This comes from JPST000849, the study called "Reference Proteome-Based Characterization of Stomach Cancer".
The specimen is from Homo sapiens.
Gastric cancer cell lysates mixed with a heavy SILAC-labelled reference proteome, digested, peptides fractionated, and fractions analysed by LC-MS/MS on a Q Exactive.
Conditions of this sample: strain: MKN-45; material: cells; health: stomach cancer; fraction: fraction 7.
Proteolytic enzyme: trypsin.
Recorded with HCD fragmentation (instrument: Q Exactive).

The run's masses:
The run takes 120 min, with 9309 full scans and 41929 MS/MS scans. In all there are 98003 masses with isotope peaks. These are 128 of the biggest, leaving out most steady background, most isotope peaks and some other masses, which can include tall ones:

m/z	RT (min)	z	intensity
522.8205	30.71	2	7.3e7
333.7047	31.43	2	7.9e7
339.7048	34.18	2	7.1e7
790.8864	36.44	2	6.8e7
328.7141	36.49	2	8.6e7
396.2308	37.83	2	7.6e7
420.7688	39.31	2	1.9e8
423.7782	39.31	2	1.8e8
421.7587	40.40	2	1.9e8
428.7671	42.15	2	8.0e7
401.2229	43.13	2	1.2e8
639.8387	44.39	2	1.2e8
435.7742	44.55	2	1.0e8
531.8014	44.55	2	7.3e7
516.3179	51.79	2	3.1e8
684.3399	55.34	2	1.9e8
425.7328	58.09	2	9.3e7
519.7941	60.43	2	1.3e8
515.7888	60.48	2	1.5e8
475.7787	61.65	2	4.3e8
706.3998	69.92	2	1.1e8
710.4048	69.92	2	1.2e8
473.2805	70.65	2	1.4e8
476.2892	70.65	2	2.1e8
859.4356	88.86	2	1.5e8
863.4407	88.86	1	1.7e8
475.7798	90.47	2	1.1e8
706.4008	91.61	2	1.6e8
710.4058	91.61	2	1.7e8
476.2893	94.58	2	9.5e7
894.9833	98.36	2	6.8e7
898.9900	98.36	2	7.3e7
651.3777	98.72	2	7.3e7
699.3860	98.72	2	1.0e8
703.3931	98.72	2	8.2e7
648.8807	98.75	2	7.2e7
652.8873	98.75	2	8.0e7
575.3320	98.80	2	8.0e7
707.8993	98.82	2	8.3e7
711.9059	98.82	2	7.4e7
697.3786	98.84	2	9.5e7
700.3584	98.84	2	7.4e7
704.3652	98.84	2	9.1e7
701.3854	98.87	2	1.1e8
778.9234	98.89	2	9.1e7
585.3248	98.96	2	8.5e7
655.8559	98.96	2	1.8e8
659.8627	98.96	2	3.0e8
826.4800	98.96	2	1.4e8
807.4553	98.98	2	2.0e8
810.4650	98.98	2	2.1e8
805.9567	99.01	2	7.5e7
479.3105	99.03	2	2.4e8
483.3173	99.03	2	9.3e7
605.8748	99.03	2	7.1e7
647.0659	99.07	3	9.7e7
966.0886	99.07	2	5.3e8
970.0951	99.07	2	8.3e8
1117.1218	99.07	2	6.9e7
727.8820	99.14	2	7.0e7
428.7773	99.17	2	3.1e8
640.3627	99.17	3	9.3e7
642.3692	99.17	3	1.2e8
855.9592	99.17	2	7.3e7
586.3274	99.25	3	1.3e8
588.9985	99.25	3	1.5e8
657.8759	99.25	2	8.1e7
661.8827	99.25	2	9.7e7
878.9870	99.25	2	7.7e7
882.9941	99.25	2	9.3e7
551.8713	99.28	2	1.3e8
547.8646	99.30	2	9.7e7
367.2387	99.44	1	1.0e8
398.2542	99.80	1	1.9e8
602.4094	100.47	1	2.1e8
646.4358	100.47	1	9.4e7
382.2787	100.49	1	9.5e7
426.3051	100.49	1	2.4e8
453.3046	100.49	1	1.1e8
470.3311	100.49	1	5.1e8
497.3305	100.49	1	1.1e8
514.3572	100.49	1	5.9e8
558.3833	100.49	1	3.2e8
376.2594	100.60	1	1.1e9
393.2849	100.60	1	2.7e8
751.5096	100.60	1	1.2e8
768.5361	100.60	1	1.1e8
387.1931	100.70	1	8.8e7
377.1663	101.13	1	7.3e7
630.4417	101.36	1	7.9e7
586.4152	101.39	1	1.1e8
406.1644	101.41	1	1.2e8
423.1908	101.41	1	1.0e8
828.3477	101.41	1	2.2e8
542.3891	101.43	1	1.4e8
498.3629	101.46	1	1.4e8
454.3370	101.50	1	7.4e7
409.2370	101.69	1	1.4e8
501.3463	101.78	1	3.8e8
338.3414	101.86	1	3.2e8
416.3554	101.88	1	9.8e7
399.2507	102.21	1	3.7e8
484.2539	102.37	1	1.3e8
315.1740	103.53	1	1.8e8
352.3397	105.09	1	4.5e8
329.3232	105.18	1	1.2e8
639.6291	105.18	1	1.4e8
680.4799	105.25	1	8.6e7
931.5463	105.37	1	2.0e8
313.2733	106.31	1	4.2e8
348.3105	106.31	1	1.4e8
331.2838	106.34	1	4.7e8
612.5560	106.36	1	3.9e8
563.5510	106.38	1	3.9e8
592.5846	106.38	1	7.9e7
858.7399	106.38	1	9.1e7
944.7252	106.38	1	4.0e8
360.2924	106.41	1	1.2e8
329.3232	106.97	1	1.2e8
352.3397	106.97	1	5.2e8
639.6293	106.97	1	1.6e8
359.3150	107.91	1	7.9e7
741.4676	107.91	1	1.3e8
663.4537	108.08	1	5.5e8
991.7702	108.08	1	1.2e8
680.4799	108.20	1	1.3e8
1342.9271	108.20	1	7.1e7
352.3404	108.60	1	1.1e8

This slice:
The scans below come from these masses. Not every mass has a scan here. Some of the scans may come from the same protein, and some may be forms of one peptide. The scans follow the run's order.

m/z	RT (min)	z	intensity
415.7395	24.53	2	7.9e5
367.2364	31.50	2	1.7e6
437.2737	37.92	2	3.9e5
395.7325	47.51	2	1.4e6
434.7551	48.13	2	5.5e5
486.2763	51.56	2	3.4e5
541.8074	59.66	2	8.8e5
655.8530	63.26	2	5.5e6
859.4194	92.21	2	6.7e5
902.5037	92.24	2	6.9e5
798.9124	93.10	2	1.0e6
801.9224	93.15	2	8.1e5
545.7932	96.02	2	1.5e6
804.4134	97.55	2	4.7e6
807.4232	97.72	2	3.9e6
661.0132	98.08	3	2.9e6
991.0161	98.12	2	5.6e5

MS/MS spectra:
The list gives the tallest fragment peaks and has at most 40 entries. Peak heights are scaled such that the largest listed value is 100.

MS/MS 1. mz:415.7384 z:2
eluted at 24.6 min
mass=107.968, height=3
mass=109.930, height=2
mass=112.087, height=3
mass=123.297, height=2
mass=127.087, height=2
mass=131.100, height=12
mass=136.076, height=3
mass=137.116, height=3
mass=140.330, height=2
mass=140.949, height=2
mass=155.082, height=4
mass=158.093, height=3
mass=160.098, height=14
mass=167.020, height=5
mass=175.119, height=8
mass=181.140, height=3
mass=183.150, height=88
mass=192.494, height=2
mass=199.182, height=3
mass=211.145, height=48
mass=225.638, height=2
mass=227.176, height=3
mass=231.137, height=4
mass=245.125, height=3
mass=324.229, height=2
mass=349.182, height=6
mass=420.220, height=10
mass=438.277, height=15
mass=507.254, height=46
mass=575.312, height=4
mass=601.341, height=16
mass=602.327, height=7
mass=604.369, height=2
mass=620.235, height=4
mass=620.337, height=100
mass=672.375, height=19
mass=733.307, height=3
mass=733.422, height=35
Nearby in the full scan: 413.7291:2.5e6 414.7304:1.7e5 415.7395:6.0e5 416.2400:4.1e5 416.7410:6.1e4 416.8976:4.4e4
Assigned peaks: 112.087 Imm-R-NH3 | 158.093 y1-NH3 | 175.119 y1 | 183.150 a2 | 199.182 internal-LL-CO | 211.145 b2 | 227.176 internal-LL | 245.125 y2-NH3 | 324.229 b3 | 349.182 y3 | 420.220 y4 | 507.254 y5 | 602.327 y6-H2O | 620.337 y6 | 733.422 y7
Call: PLLSASSR, strong, 90%

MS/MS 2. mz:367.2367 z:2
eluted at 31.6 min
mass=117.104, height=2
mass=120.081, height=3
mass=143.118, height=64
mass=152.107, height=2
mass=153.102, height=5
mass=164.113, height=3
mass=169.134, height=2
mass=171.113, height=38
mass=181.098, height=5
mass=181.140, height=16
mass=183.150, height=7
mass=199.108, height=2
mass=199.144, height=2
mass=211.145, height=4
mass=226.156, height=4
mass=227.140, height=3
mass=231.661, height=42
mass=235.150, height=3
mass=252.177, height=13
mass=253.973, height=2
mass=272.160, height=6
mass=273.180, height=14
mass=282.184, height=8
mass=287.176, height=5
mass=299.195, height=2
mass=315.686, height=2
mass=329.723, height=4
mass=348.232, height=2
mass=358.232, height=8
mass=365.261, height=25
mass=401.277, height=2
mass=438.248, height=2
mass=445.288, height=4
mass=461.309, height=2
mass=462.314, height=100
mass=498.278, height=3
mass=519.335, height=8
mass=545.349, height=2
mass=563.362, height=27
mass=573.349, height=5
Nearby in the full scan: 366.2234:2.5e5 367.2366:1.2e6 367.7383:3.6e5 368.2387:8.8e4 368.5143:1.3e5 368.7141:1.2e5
Assigned peaks: 143.118 a2 | 153.102 b2-H2O | 164.113 y1-NH3 | 171.113 b2 | 181.098 internal-TP-H2O | 181.140 y1 | 183.150 internal-PL-CO | 199.108 internal-TP | 211.145 internal-PL | 231.661 y4(2+) | 235.150 y2-NH3 | 252.177 y2 | 272.160 b3 | 273.180 y5-H2O(2+) | 282.184 y5(2+) | 329.723 y6-H2O(2+) | 348.232 y3-NH3 | 358.232 p-H2O(2+) | 365.261 y3 | 445.288 y4-NH3 | 462.314 y4 | 545.349 y5-H2O | 563.362 y5
Call: GLTPLAR(+6.02), very strong, 99%

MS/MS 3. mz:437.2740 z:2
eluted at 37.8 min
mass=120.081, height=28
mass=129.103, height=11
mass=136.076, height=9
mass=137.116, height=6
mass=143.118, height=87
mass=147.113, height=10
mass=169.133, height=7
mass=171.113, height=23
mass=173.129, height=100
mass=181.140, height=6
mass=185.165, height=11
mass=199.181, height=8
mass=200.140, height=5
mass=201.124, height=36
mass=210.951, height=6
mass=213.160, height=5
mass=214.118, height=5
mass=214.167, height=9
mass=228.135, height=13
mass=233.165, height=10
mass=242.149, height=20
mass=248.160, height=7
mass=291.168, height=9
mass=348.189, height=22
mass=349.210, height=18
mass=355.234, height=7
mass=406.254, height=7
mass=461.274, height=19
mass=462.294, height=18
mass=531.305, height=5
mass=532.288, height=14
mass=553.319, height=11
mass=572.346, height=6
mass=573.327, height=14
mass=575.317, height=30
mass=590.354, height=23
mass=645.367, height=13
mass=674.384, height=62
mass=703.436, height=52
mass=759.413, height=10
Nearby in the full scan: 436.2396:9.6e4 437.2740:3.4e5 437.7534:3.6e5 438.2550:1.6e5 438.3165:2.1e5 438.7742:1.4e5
Assigned peaks: 129.103 y1-H2O | 143.118 a2 | 147.113 y1 | 171.113 b2 | 248.160 y2 | 349.210 y3 | 355.234 internal-IQL | 462.294 y4 | 572.346 y5-H2O | 573.327 y5-NH3 | 590.354 y5 | 703.436 y6
Call: AVIQLTTK, very strong, 99%

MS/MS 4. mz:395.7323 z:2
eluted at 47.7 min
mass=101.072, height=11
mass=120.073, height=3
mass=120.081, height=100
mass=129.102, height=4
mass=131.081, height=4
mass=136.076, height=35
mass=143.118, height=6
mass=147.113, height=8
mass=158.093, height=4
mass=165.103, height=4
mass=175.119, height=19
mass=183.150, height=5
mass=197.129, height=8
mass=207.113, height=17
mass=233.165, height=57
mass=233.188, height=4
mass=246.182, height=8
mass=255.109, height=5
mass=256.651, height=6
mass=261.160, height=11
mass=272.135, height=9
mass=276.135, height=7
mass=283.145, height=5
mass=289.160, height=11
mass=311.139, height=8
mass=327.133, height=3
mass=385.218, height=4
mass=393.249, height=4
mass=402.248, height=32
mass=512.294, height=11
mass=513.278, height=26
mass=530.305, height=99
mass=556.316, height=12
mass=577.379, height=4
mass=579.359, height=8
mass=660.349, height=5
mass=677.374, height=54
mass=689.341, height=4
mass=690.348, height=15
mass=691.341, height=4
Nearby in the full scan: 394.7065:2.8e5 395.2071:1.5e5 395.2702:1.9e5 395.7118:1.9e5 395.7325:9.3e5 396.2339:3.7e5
Assigned peaks: -
Call: unassigned

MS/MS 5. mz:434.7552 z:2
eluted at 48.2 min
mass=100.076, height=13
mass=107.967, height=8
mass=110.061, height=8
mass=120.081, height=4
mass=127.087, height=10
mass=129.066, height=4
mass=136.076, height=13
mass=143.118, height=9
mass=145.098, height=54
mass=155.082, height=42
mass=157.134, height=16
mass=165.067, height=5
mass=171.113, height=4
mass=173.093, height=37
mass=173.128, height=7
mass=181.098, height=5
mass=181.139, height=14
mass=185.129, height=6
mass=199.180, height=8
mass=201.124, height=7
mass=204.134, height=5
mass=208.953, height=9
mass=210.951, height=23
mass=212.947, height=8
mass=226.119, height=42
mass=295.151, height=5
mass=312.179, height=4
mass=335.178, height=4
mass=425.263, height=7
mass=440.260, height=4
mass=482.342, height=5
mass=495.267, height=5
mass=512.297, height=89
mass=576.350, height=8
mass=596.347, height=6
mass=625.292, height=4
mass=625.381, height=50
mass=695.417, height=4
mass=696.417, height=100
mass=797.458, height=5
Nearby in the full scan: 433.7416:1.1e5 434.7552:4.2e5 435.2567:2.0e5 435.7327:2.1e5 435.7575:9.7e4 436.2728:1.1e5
Assigned peaks: 145.098 a2 | 155.082 b2-H2O | 157.134 internal-AI-CO | 173.093 b2 | 173.128 internal-IS-CO | 181.139 y1 | 185.129 internal-AI | 201.124 internal-IS | 226.119 b3-H2O | 295.151 y2-NH3 | 312.179 y2 | 425.263 y3 | 495.267 y4-NH3 | 512.297 y4 | 625.381 y5 | 696.417 y6 | 797.458 y7
Call: ATAISLMR(+6.02), very strong, 99%

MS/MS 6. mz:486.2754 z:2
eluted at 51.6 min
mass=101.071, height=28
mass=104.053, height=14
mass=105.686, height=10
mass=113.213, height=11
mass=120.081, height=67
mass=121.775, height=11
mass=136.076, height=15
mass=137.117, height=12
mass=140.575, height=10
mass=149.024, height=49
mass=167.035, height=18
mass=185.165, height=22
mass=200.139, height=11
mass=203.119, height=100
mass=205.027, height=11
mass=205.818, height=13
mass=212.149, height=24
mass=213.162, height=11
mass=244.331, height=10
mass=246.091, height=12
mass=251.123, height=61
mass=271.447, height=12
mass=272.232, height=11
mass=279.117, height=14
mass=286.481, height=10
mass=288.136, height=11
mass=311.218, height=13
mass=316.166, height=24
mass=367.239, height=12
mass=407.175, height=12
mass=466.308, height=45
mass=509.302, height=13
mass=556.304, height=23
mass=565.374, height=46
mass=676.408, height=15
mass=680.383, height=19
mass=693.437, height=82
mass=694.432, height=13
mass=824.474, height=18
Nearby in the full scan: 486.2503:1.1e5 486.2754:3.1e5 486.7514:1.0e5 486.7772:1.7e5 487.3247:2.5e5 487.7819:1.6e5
Assigned peaks: 101.071 Imm-Q | 104.053 Imm-M | 120.081 Imm-F | 251.123 a2 | 279.117 b2 | 367.239 y3 | 407.175 b3 | 466.308 y4 | 565.374 y5 | 676.408 y6-NH3 | 693.437 y6 | 824.474 y7
Call: FMQVVVSR(+6.02), very strong, 99%

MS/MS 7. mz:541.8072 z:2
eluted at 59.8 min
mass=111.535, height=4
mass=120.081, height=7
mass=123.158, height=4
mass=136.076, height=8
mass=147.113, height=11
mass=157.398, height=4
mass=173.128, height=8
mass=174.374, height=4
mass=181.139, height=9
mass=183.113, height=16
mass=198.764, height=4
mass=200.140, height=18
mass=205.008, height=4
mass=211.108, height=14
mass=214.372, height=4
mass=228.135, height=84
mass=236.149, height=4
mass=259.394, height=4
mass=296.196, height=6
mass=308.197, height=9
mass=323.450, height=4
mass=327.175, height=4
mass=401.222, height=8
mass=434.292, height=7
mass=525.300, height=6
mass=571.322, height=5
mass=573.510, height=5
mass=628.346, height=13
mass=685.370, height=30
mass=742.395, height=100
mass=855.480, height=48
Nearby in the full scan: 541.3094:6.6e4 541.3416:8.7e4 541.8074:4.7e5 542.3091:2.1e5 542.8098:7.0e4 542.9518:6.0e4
Assigned peaks: 136.076 Imm-Y | 181.139 y1 | 200.140 a2 | 211.108 b2-NH3 | 228.135 b2 | 327.175 y2-NH3 | 401.222 y3 | 571.322 y5 | 628.346 y6 | 685.370 y7 | 742.395 y8 | 855.480 y9
Call: LNIGGGGLGYR(+6.02), very strong, 99%

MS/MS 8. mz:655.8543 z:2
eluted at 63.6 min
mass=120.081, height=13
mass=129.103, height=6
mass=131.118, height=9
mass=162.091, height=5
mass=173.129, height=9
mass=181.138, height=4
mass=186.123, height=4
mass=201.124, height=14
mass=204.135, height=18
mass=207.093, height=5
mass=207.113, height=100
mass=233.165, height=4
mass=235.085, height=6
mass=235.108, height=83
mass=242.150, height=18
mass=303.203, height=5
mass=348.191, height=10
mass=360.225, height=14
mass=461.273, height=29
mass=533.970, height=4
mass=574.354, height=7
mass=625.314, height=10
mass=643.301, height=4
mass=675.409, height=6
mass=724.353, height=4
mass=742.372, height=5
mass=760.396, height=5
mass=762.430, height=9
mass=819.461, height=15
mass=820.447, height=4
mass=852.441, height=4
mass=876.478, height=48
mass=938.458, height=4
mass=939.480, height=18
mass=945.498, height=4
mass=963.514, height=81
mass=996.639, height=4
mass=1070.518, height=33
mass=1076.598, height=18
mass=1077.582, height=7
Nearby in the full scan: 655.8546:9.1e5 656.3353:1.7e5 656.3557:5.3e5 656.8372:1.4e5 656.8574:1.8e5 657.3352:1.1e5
Assigned peaks: 120.081 Imm-F | 129.103 y1-H2O | 173.129 internal-IS-CO | 186.123 y2-H2O | 201.124 internal-IS | 204.135 y2 | 207.113 a2 | 235.108 b2 | 303.203 y3 | 348.191 b3 | 360.225 y4 | 461.273 y5 | 574.354 y6 | 675.409 y7 | 762.430 y8 | 819.461 y9 | 876.478 y10 | 945.498 y11-H2O | 963.514 y11 | 1076.598 y12
Call: SFISGGSTITGVGK, very strong, 99%

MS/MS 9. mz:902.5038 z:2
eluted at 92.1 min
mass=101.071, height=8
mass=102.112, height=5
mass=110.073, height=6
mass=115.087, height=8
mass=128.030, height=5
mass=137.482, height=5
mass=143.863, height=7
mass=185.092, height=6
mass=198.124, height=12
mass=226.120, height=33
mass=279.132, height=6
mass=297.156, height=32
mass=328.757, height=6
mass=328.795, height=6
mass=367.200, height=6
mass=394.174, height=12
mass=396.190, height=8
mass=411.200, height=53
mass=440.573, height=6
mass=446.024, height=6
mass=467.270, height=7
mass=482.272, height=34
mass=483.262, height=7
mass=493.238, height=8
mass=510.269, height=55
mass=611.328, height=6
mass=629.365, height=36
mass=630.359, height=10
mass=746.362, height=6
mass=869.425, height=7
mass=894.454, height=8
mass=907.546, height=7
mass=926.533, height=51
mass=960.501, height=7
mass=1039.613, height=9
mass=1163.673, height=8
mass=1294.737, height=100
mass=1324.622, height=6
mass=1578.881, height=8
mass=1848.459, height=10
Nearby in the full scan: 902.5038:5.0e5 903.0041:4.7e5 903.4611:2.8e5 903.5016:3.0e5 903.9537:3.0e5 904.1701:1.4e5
Assigned peaks: 101.071 Imm-Q | 185.092 internal-PS | 198.124 a2 | 226.120 b2 | 297.156 b3 | 394.174 b4-NH3 | 411.200 b4 | 482.272 a5 | 493.238 b5-NH3 | 510.269 b5 | 629.365 y7 | 926.533 y10 | 1039.613 y11 | 1294.737 y14 | 1578.881 y17
Call: PQANVPSALPSLPAGSGLK, strong, 90%

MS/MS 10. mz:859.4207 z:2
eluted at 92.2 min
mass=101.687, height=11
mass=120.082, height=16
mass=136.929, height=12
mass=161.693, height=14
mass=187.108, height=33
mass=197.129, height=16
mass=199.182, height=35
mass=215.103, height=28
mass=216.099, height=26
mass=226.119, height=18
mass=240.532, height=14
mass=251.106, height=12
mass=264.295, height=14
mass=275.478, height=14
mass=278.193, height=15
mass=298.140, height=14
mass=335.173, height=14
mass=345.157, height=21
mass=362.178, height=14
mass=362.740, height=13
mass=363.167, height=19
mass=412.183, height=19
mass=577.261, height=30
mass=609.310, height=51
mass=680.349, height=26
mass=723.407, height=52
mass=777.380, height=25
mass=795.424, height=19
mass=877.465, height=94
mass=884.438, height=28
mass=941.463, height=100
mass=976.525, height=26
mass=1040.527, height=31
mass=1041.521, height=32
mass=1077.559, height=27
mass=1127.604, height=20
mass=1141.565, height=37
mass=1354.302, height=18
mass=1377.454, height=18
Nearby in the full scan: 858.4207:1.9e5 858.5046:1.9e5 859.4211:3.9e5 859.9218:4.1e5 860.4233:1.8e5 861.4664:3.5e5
Assigned peaks: 120.082 Imm-F | 187.108 a2 | 215.103 b2 | 216.099 internal-TN | 278.193 y2 | 298.140 b3-H2O | 345.157 internal-TNF-H2O | 363.167 internal-TNF | 412.183 b4-H2O | 577.261 b5 | 609.310 y5 | 680.349 y6 | 777.380 b7 | 877.465 y9-CH4SO | 884.438 y8 | 941.463 y9 | 976.525 y10-CH4SO | 1040.527 y10 | 1041.521 y10+i | 1141.565 y11
Call: DVTNFTVGGFAPM(+15.99)SPR(+6.02), very strong, 99%

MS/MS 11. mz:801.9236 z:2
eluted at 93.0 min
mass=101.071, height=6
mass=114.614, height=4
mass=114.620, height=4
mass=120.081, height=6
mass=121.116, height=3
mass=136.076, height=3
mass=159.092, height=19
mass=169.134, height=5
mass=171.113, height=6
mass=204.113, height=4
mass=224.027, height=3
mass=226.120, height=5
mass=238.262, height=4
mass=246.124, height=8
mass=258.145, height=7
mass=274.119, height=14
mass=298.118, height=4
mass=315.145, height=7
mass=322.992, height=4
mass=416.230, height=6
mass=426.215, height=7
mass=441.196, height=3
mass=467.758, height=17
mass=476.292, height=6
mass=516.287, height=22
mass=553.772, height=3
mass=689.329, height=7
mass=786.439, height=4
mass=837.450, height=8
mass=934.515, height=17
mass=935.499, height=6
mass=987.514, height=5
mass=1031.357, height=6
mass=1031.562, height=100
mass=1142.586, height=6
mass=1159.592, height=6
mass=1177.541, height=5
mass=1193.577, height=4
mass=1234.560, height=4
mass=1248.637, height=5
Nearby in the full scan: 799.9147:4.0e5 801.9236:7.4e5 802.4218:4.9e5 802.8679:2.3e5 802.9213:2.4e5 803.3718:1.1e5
Assigned peaks: 101.071 Imm-Q | 136.076 Imm-Y | 159.092 Imm-W | 171.113 b2 | 226.120 internal-QP | 246.124 internal-SW-CO | 258.145 b3 | 274.119 internal-SW | 315.145 internal-WQ | 426.215 b4-H2O | 467.758 y8(2+) | 476.292 y4 | 516.287 y9(2+) | 837.450 y7 | 934.515 y8 | 1031.562 y9 | 1142.586 y10-NH3
Call: GLSWQPPPYTPTPR(+6.02), strong, 90%

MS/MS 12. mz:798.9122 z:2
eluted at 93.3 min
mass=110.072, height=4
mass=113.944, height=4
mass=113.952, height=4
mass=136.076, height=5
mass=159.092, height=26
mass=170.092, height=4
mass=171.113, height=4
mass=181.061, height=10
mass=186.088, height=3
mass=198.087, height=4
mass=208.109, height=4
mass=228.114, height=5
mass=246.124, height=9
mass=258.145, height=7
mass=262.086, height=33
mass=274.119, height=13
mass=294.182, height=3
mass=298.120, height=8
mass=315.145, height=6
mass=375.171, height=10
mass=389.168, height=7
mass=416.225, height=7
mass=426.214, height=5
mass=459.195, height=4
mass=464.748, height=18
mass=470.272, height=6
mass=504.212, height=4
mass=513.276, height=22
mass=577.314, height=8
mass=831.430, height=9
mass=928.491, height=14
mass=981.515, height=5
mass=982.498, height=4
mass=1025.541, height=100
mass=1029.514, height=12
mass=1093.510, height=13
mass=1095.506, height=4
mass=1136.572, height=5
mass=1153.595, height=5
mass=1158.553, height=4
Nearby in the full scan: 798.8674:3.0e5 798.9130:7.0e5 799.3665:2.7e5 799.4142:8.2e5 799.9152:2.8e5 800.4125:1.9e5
Against scan 11, the neutral mass is about 6.02 Da lighter. Recurring here: scan 11's b2 and b3. Shifted by that mass, divided by the ion's charge: that scan's y4 to 470.272, y7 to 831.430, y8 to 928.491, y8(2+) to 464.748, y9 to 1025.541.
Assigned peaks: 136.076 Imm-Y | 159.092 Imm-W | 171.113 b2 | 246.124 internal-SW-CO | 258.145 b3 | 274.119 internal-SW | 315.145 internal-WQ | 416.225 y7(2+) | 426.214 b4-H2O | 464.748 y8(2+) | 470.272 y4 | 513.276 y9(2+) | 831.430 y7 | 928.491 y8 | 1025.541 y9 | 1136.572 y10-NH3 | 1153.595 y10
Call: GLSWQPPPYTPTPR, very strong, 99%

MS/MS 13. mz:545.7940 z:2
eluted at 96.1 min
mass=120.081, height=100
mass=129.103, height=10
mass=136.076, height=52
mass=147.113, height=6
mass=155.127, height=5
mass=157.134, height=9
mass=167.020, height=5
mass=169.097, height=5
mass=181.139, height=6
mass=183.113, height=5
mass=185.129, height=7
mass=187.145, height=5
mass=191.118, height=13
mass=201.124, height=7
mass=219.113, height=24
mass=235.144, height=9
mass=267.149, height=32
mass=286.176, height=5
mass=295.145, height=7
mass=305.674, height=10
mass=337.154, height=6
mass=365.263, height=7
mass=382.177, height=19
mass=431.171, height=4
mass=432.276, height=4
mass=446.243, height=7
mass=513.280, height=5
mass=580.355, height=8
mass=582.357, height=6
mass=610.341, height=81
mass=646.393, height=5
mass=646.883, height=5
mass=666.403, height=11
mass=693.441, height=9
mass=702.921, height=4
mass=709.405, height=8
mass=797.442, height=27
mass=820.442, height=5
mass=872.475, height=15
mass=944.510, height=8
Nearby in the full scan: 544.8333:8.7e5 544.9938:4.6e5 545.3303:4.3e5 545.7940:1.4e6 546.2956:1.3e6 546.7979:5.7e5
Assigned peaks: 120.081 Imm-F | 136.076 Imm-Y | 181.139 y1 | 191.118 a2 | 219.113 b2 | 305.674 y6(2+) | 382.177 b3 | 610.341 y6 | 709.405 y7 | 872.475 y8
Call: FAYVPFGAGR(+6.02), very strong, 99%

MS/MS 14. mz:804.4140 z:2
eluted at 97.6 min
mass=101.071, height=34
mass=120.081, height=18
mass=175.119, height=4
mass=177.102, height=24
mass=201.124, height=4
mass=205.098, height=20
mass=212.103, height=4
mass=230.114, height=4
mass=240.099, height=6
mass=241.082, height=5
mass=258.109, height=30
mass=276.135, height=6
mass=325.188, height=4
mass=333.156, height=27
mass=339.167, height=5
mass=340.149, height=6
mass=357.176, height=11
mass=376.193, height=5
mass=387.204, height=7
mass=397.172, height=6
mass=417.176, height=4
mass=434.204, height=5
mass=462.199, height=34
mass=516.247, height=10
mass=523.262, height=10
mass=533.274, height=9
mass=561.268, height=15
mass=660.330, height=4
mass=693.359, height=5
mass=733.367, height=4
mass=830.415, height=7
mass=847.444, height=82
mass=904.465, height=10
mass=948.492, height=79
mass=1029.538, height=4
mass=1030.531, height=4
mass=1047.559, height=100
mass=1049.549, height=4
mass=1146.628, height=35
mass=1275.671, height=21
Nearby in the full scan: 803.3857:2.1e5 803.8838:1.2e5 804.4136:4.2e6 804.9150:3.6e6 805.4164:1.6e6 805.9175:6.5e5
Assigned peaks: 101.071 Imm-Q | 120.081 Imm-F | 175.119 y1 | 177.102 a2 | 201.124 internal-VT | 205.098 b2 | 212.103 internal-PN | 230.114 internal-QE-CO | 240.099 internal-QE-H2O | 258.109 internal-QE | 276.135 internal-FQ | 325.188 internal-PNI | 333.156 b3 | 339.167 internal-QEV-H2O | 357.176 internal-QEV | 376.193 y3 | 434.204 a4 | 462.199 b4 | 523.262 y4 | 533.274 a5 | 561.268 b5 | 660.330 b6 | 693.359 y12-H2O(2+) | 733.367 y6-NH3 | 830.415 y7-NH3 | 847.444 y7 | 948.492 y8 | 1030.531 y9-NH3 | 1047.559 y9 | 1146.628 y10 | 1275.671 y11
Call: GFQEVVTPNIFNSR, very strong, 99%

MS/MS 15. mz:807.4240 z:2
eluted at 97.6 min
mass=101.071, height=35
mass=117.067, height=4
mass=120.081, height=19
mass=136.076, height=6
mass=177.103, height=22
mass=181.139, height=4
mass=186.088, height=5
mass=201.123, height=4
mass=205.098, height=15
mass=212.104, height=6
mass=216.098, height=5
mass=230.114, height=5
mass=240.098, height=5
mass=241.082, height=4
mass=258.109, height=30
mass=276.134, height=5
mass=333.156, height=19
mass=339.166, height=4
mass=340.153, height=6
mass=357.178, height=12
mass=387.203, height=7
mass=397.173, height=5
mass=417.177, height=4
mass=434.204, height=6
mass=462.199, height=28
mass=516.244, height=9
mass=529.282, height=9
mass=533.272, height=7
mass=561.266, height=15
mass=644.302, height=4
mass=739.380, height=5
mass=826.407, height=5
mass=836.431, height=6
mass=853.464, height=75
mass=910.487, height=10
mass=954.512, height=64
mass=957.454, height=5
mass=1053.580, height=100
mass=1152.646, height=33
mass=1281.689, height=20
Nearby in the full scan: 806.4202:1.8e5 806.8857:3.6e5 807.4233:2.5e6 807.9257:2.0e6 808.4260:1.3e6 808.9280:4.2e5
Against scan 14, this peptide measures about 6.02 Da heavier. Shared peaks include scan 14's b2, b3, b4 and b5. Shifted by that mass: that scan's y1 to 181.139, y4 to 529.282, y7 to 853.464, y8 to 954.512, y9 to 1053.580.
Assigned peaks: 101.071 Imm-Q | 120.081 Imm-F | 177.103 a2 | 181.139 y1 | 201.123 internal-VT | 205.098 b2 | 212.104 internal-PN | 230.114 internal-QE-CO | 240.098 internal-QE-H2O | 258.109 internal-QE | 276.134 internal-FQ | 333.156 b3 | 339.166 internal-QEV-H2O | 357.178 internal-QEV | 434.204 a4 | 462.199 b4 | 529.282 y4 | 533.272 a5 | 561.266 b5 | 739.380 y6-NH3 | 836.431 y7-NH3 | 853.464 y7 | 954.512 y8 | 1053.580 y9 | 1152.646 y10 | 1281.689 y11
Call: GFQEVVTPNIFNSR(+6.02), very strong, 99%

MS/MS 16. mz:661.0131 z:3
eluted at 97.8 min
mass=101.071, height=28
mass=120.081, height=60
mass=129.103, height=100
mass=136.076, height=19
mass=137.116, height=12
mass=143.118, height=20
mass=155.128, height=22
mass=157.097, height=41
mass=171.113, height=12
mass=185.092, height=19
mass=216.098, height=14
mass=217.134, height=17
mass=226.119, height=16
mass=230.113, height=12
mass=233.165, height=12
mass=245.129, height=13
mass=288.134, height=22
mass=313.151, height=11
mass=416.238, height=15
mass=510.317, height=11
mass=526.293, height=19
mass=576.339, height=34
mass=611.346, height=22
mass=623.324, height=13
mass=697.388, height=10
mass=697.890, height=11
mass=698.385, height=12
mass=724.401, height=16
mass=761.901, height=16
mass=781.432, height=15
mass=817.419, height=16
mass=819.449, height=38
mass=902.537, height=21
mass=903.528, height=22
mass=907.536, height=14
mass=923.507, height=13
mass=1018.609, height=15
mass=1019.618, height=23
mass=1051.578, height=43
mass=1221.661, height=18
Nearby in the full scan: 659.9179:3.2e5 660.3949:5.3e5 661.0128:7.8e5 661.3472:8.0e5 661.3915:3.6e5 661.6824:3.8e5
Assigned peaks: 101.071 Imm-Q | 120.081 Imm-F | 129.103 a2 | 137.116 y1-H2O | 143.118 internal-GI-CO | 155.128 y1 | 157.097 b2 | 171.113 internal-GI | 216.098 internal-SQ | 226.119 b3-H2O | 230.113 internal-TAG | 313.151 b4-H2O | 416.238 y3 | 526.293 y10(2+) | 611.346 y12(2+) | 697.388 y14(2+) | 697.890 y14(2+)+i | 817.419 y16-NH3(2+) | 1051.578 y10
Call: GVSSQETAGIGASAHLVNFK(+8.01), strong, 90%

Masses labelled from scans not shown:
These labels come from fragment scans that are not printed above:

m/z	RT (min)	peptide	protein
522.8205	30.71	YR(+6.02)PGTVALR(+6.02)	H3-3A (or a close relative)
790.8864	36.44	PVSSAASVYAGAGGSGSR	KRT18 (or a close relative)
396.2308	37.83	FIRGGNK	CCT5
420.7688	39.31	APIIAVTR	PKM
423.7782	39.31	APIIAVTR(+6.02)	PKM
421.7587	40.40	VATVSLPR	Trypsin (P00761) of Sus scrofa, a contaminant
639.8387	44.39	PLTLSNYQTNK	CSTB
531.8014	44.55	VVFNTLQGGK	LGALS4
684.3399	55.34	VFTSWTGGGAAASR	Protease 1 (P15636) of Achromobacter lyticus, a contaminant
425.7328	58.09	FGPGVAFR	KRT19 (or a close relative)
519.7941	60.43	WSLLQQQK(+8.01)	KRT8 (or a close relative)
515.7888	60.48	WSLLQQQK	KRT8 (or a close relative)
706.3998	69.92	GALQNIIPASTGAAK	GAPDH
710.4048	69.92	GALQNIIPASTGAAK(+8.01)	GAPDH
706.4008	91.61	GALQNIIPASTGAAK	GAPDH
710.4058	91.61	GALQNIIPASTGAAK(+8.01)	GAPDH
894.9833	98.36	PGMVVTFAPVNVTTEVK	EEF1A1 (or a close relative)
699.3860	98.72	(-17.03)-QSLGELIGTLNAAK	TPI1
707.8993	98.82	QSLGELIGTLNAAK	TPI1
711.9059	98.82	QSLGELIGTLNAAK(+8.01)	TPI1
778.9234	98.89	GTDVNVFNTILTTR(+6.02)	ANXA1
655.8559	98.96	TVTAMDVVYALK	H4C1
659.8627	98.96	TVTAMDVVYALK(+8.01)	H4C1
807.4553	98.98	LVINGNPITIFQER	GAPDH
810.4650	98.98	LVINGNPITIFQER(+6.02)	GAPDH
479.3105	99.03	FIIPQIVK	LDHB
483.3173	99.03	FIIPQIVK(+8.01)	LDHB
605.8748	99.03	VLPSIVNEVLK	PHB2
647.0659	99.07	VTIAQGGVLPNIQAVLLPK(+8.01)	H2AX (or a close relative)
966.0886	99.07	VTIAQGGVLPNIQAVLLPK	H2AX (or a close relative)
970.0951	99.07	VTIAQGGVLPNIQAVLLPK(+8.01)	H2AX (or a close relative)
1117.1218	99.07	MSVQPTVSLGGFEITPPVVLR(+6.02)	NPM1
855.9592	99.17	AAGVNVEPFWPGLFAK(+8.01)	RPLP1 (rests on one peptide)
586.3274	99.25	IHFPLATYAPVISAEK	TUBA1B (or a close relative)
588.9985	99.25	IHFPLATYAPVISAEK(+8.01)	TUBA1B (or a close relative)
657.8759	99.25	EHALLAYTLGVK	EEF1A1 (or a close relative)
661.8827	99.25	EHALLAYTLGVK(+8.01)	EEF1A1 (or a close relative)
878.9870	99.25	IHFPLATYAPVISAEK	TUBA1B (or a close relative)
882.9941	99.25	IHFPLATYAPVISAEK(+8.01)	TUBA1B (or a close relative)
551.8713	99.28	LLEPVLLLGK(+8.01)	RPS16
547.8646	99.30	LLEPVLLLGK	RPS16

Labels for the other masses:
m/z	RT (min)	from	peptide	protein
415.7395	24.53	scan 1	PLLSASSR	HUWE1
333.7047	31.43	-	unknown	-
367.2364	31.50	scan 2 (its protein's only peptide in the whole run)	GLTPLAR(+6.02)	ACAT2 (rests on one peptide)
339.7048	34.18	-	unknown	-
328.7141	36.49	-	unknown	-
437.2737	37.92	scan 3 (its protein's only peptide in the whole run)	AVIQLTTK	HID1 (rests on one peptide)
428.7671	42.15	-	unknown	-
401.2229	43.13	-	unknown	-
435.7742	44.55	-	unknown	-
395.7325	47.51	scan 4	unknown	-
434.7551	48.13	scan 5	ATAISLMR(+6.02)	SUPT5H
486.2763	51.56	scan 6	FMQVVVSR(+6.02)	MET
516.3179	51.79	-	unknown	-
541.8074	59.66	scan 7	LNIGGGGLGYR(+6.02)	DDX42
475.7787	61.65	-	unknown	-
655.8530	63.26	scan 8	SFISGGSTITGVGK	MET
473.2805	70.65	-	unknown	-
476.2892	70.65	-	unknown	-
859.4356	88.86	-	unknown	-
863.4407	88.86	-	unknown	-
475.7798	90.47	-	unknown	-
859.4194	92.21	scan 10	DVTNFTVGGFAPM(+15.99)SPR(+6.02)	SUPT5H
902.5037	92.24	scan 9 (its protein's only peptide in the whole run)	PQANVPSALPSLPAGSGLK	CFDP1 (rests on one peptide)
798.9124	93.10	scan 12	GLSWQPPPYTPTPR	HUWE1
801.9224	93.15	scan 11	GLSWQPPPYTPTPR(+6.02)	HUWE1
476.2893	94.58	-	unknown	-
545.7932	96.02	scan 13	FAYVPFGAGR(+6.02)	CYP51A1
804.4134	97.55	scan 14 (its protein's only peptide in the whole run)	GFQEVVTPNIFNSR	TARS1 (rests on one peptide)
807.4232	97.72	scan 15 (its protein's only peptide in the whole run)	GFQEVVTPNIFNSR(+6.02)	TARS1 (rests on one peptide)
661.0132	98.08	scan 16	GVSSQETAGIGASAHLVNFK(+8.01)	NAMPT
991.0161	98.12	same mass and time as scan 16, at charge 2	GVSSQETAGIGASAHLVNFK(+8.01)	NAMPT
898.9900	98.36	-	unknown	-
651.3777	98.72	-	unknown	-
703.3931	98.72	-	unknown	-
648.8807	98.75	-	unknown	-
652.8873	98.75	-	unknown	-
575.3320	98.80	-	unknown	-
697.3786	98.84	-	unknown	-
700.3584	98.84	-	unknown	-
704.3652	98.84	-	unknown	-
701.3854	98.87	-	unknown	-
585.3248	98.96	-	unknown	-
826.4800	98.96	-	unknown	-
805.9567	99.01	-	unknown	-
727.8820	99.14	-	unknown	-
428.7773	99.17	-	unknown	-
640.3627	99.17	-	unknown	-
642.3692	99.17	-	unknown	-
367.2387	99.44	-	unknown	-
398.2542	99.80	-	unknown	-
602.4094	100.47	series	likely an ethoxylated polymer, in a series 44.026 Da apart in neutral mass	-
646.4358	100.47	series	likely an ethoxylated polymer, in a series 44.026 Da apart in neutral mass	-
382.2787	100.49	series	likely an ethoxylated polymer, in a series 44.026 Da apart in neutral mass	-
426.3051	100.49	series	likely an ethoxylated polymer, in a series 44.026 Da apart in neutral mass	-
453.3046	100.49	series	likely an ethoxylated polymer, in a series 44.026 Da apart in neutral mass	-
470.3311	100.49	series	likely an ethoxylated polymer, in a series 44.026 Da apart in neutral mass	-
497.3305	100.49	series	likely an ethoxylated polymer, in a series 44.026 Da apart in neutral mass	-
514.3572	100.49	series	likely an ethoxylated polymer, in a series 44.026 Da apart in neutral mass	-
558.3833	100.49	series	likely an ethoxylated polymer, in a series 44.026 Da apart in neutral mass	-
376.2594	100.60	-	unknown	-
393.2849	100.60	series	likely an ethoxylated polymer, in a series 44.026 Da apart in neutral mass	-
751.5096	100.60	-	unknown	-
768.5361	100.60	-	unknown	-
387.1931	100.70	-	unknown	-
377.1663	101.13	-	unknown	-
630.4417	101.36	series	likely an ethoxylated polymer, in a series 44.026 Da apart in neutral mass	-
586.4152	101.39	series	likely an ethoxylated polymer, in a series 44.026 Da apart in neutral mass	-
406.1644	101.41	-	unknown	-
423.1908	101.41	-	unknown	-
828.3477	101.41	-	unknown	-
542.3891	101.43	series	likely an ethoxylated polymer, in a series 44.026 Da apart in neutral mass	-
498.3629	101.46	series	likely an ethoxylated polymer, in a series 44.026 Da apart in neutral mass	-
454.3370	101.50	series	likely an ethoxylated polymer, in a series 44.026 Da apart in neutral mass	-
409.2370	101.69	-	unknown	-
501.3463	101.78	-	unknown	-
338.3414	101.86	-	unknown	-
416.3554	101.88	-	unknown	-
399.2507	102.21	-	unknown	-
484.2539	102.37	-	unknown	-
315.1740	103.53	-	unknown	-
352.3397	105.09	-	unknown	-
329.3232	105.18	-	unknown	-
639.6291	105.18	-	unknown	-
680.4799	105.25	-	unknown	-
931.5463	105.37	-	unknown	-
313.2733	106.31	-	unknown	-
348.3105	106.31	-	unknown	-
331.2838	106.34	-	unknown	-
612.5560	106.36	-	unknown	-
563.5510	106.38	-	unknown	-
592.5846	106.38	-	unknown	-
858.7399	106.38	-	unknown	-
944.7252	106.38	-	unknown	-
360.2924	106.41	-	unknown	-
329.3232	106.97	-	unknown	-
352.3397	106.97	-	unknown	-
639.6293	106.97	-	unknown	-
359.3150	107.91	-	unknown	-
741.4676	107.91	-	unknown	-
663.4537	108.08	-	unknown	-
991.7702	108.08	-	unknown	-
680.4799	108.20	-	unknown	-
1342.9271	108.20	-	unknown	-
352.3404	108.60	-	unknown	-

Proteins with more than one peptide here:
- Scans 1, 11 and 12: 2 peptides of E3 ubiquitin-protein ligase HUWE1 (HUWE1, Q7Z6Z7). These scans cover residues 1051-1058 and 1112-1125 of its 4374 residues.
- Scans 5 and 10: 2 peptides of Transcription elongation factor SPT5 (SUPT5H, O00267). These scans cover residues 191-198 and 653-668 of its 1087 residues.
- Scans 6 and 8: 2 peptides of Hepatocyte growth factor receptor (MET, P08581). These scans cover residues 462-469 and 752-765 of its 1390 residues.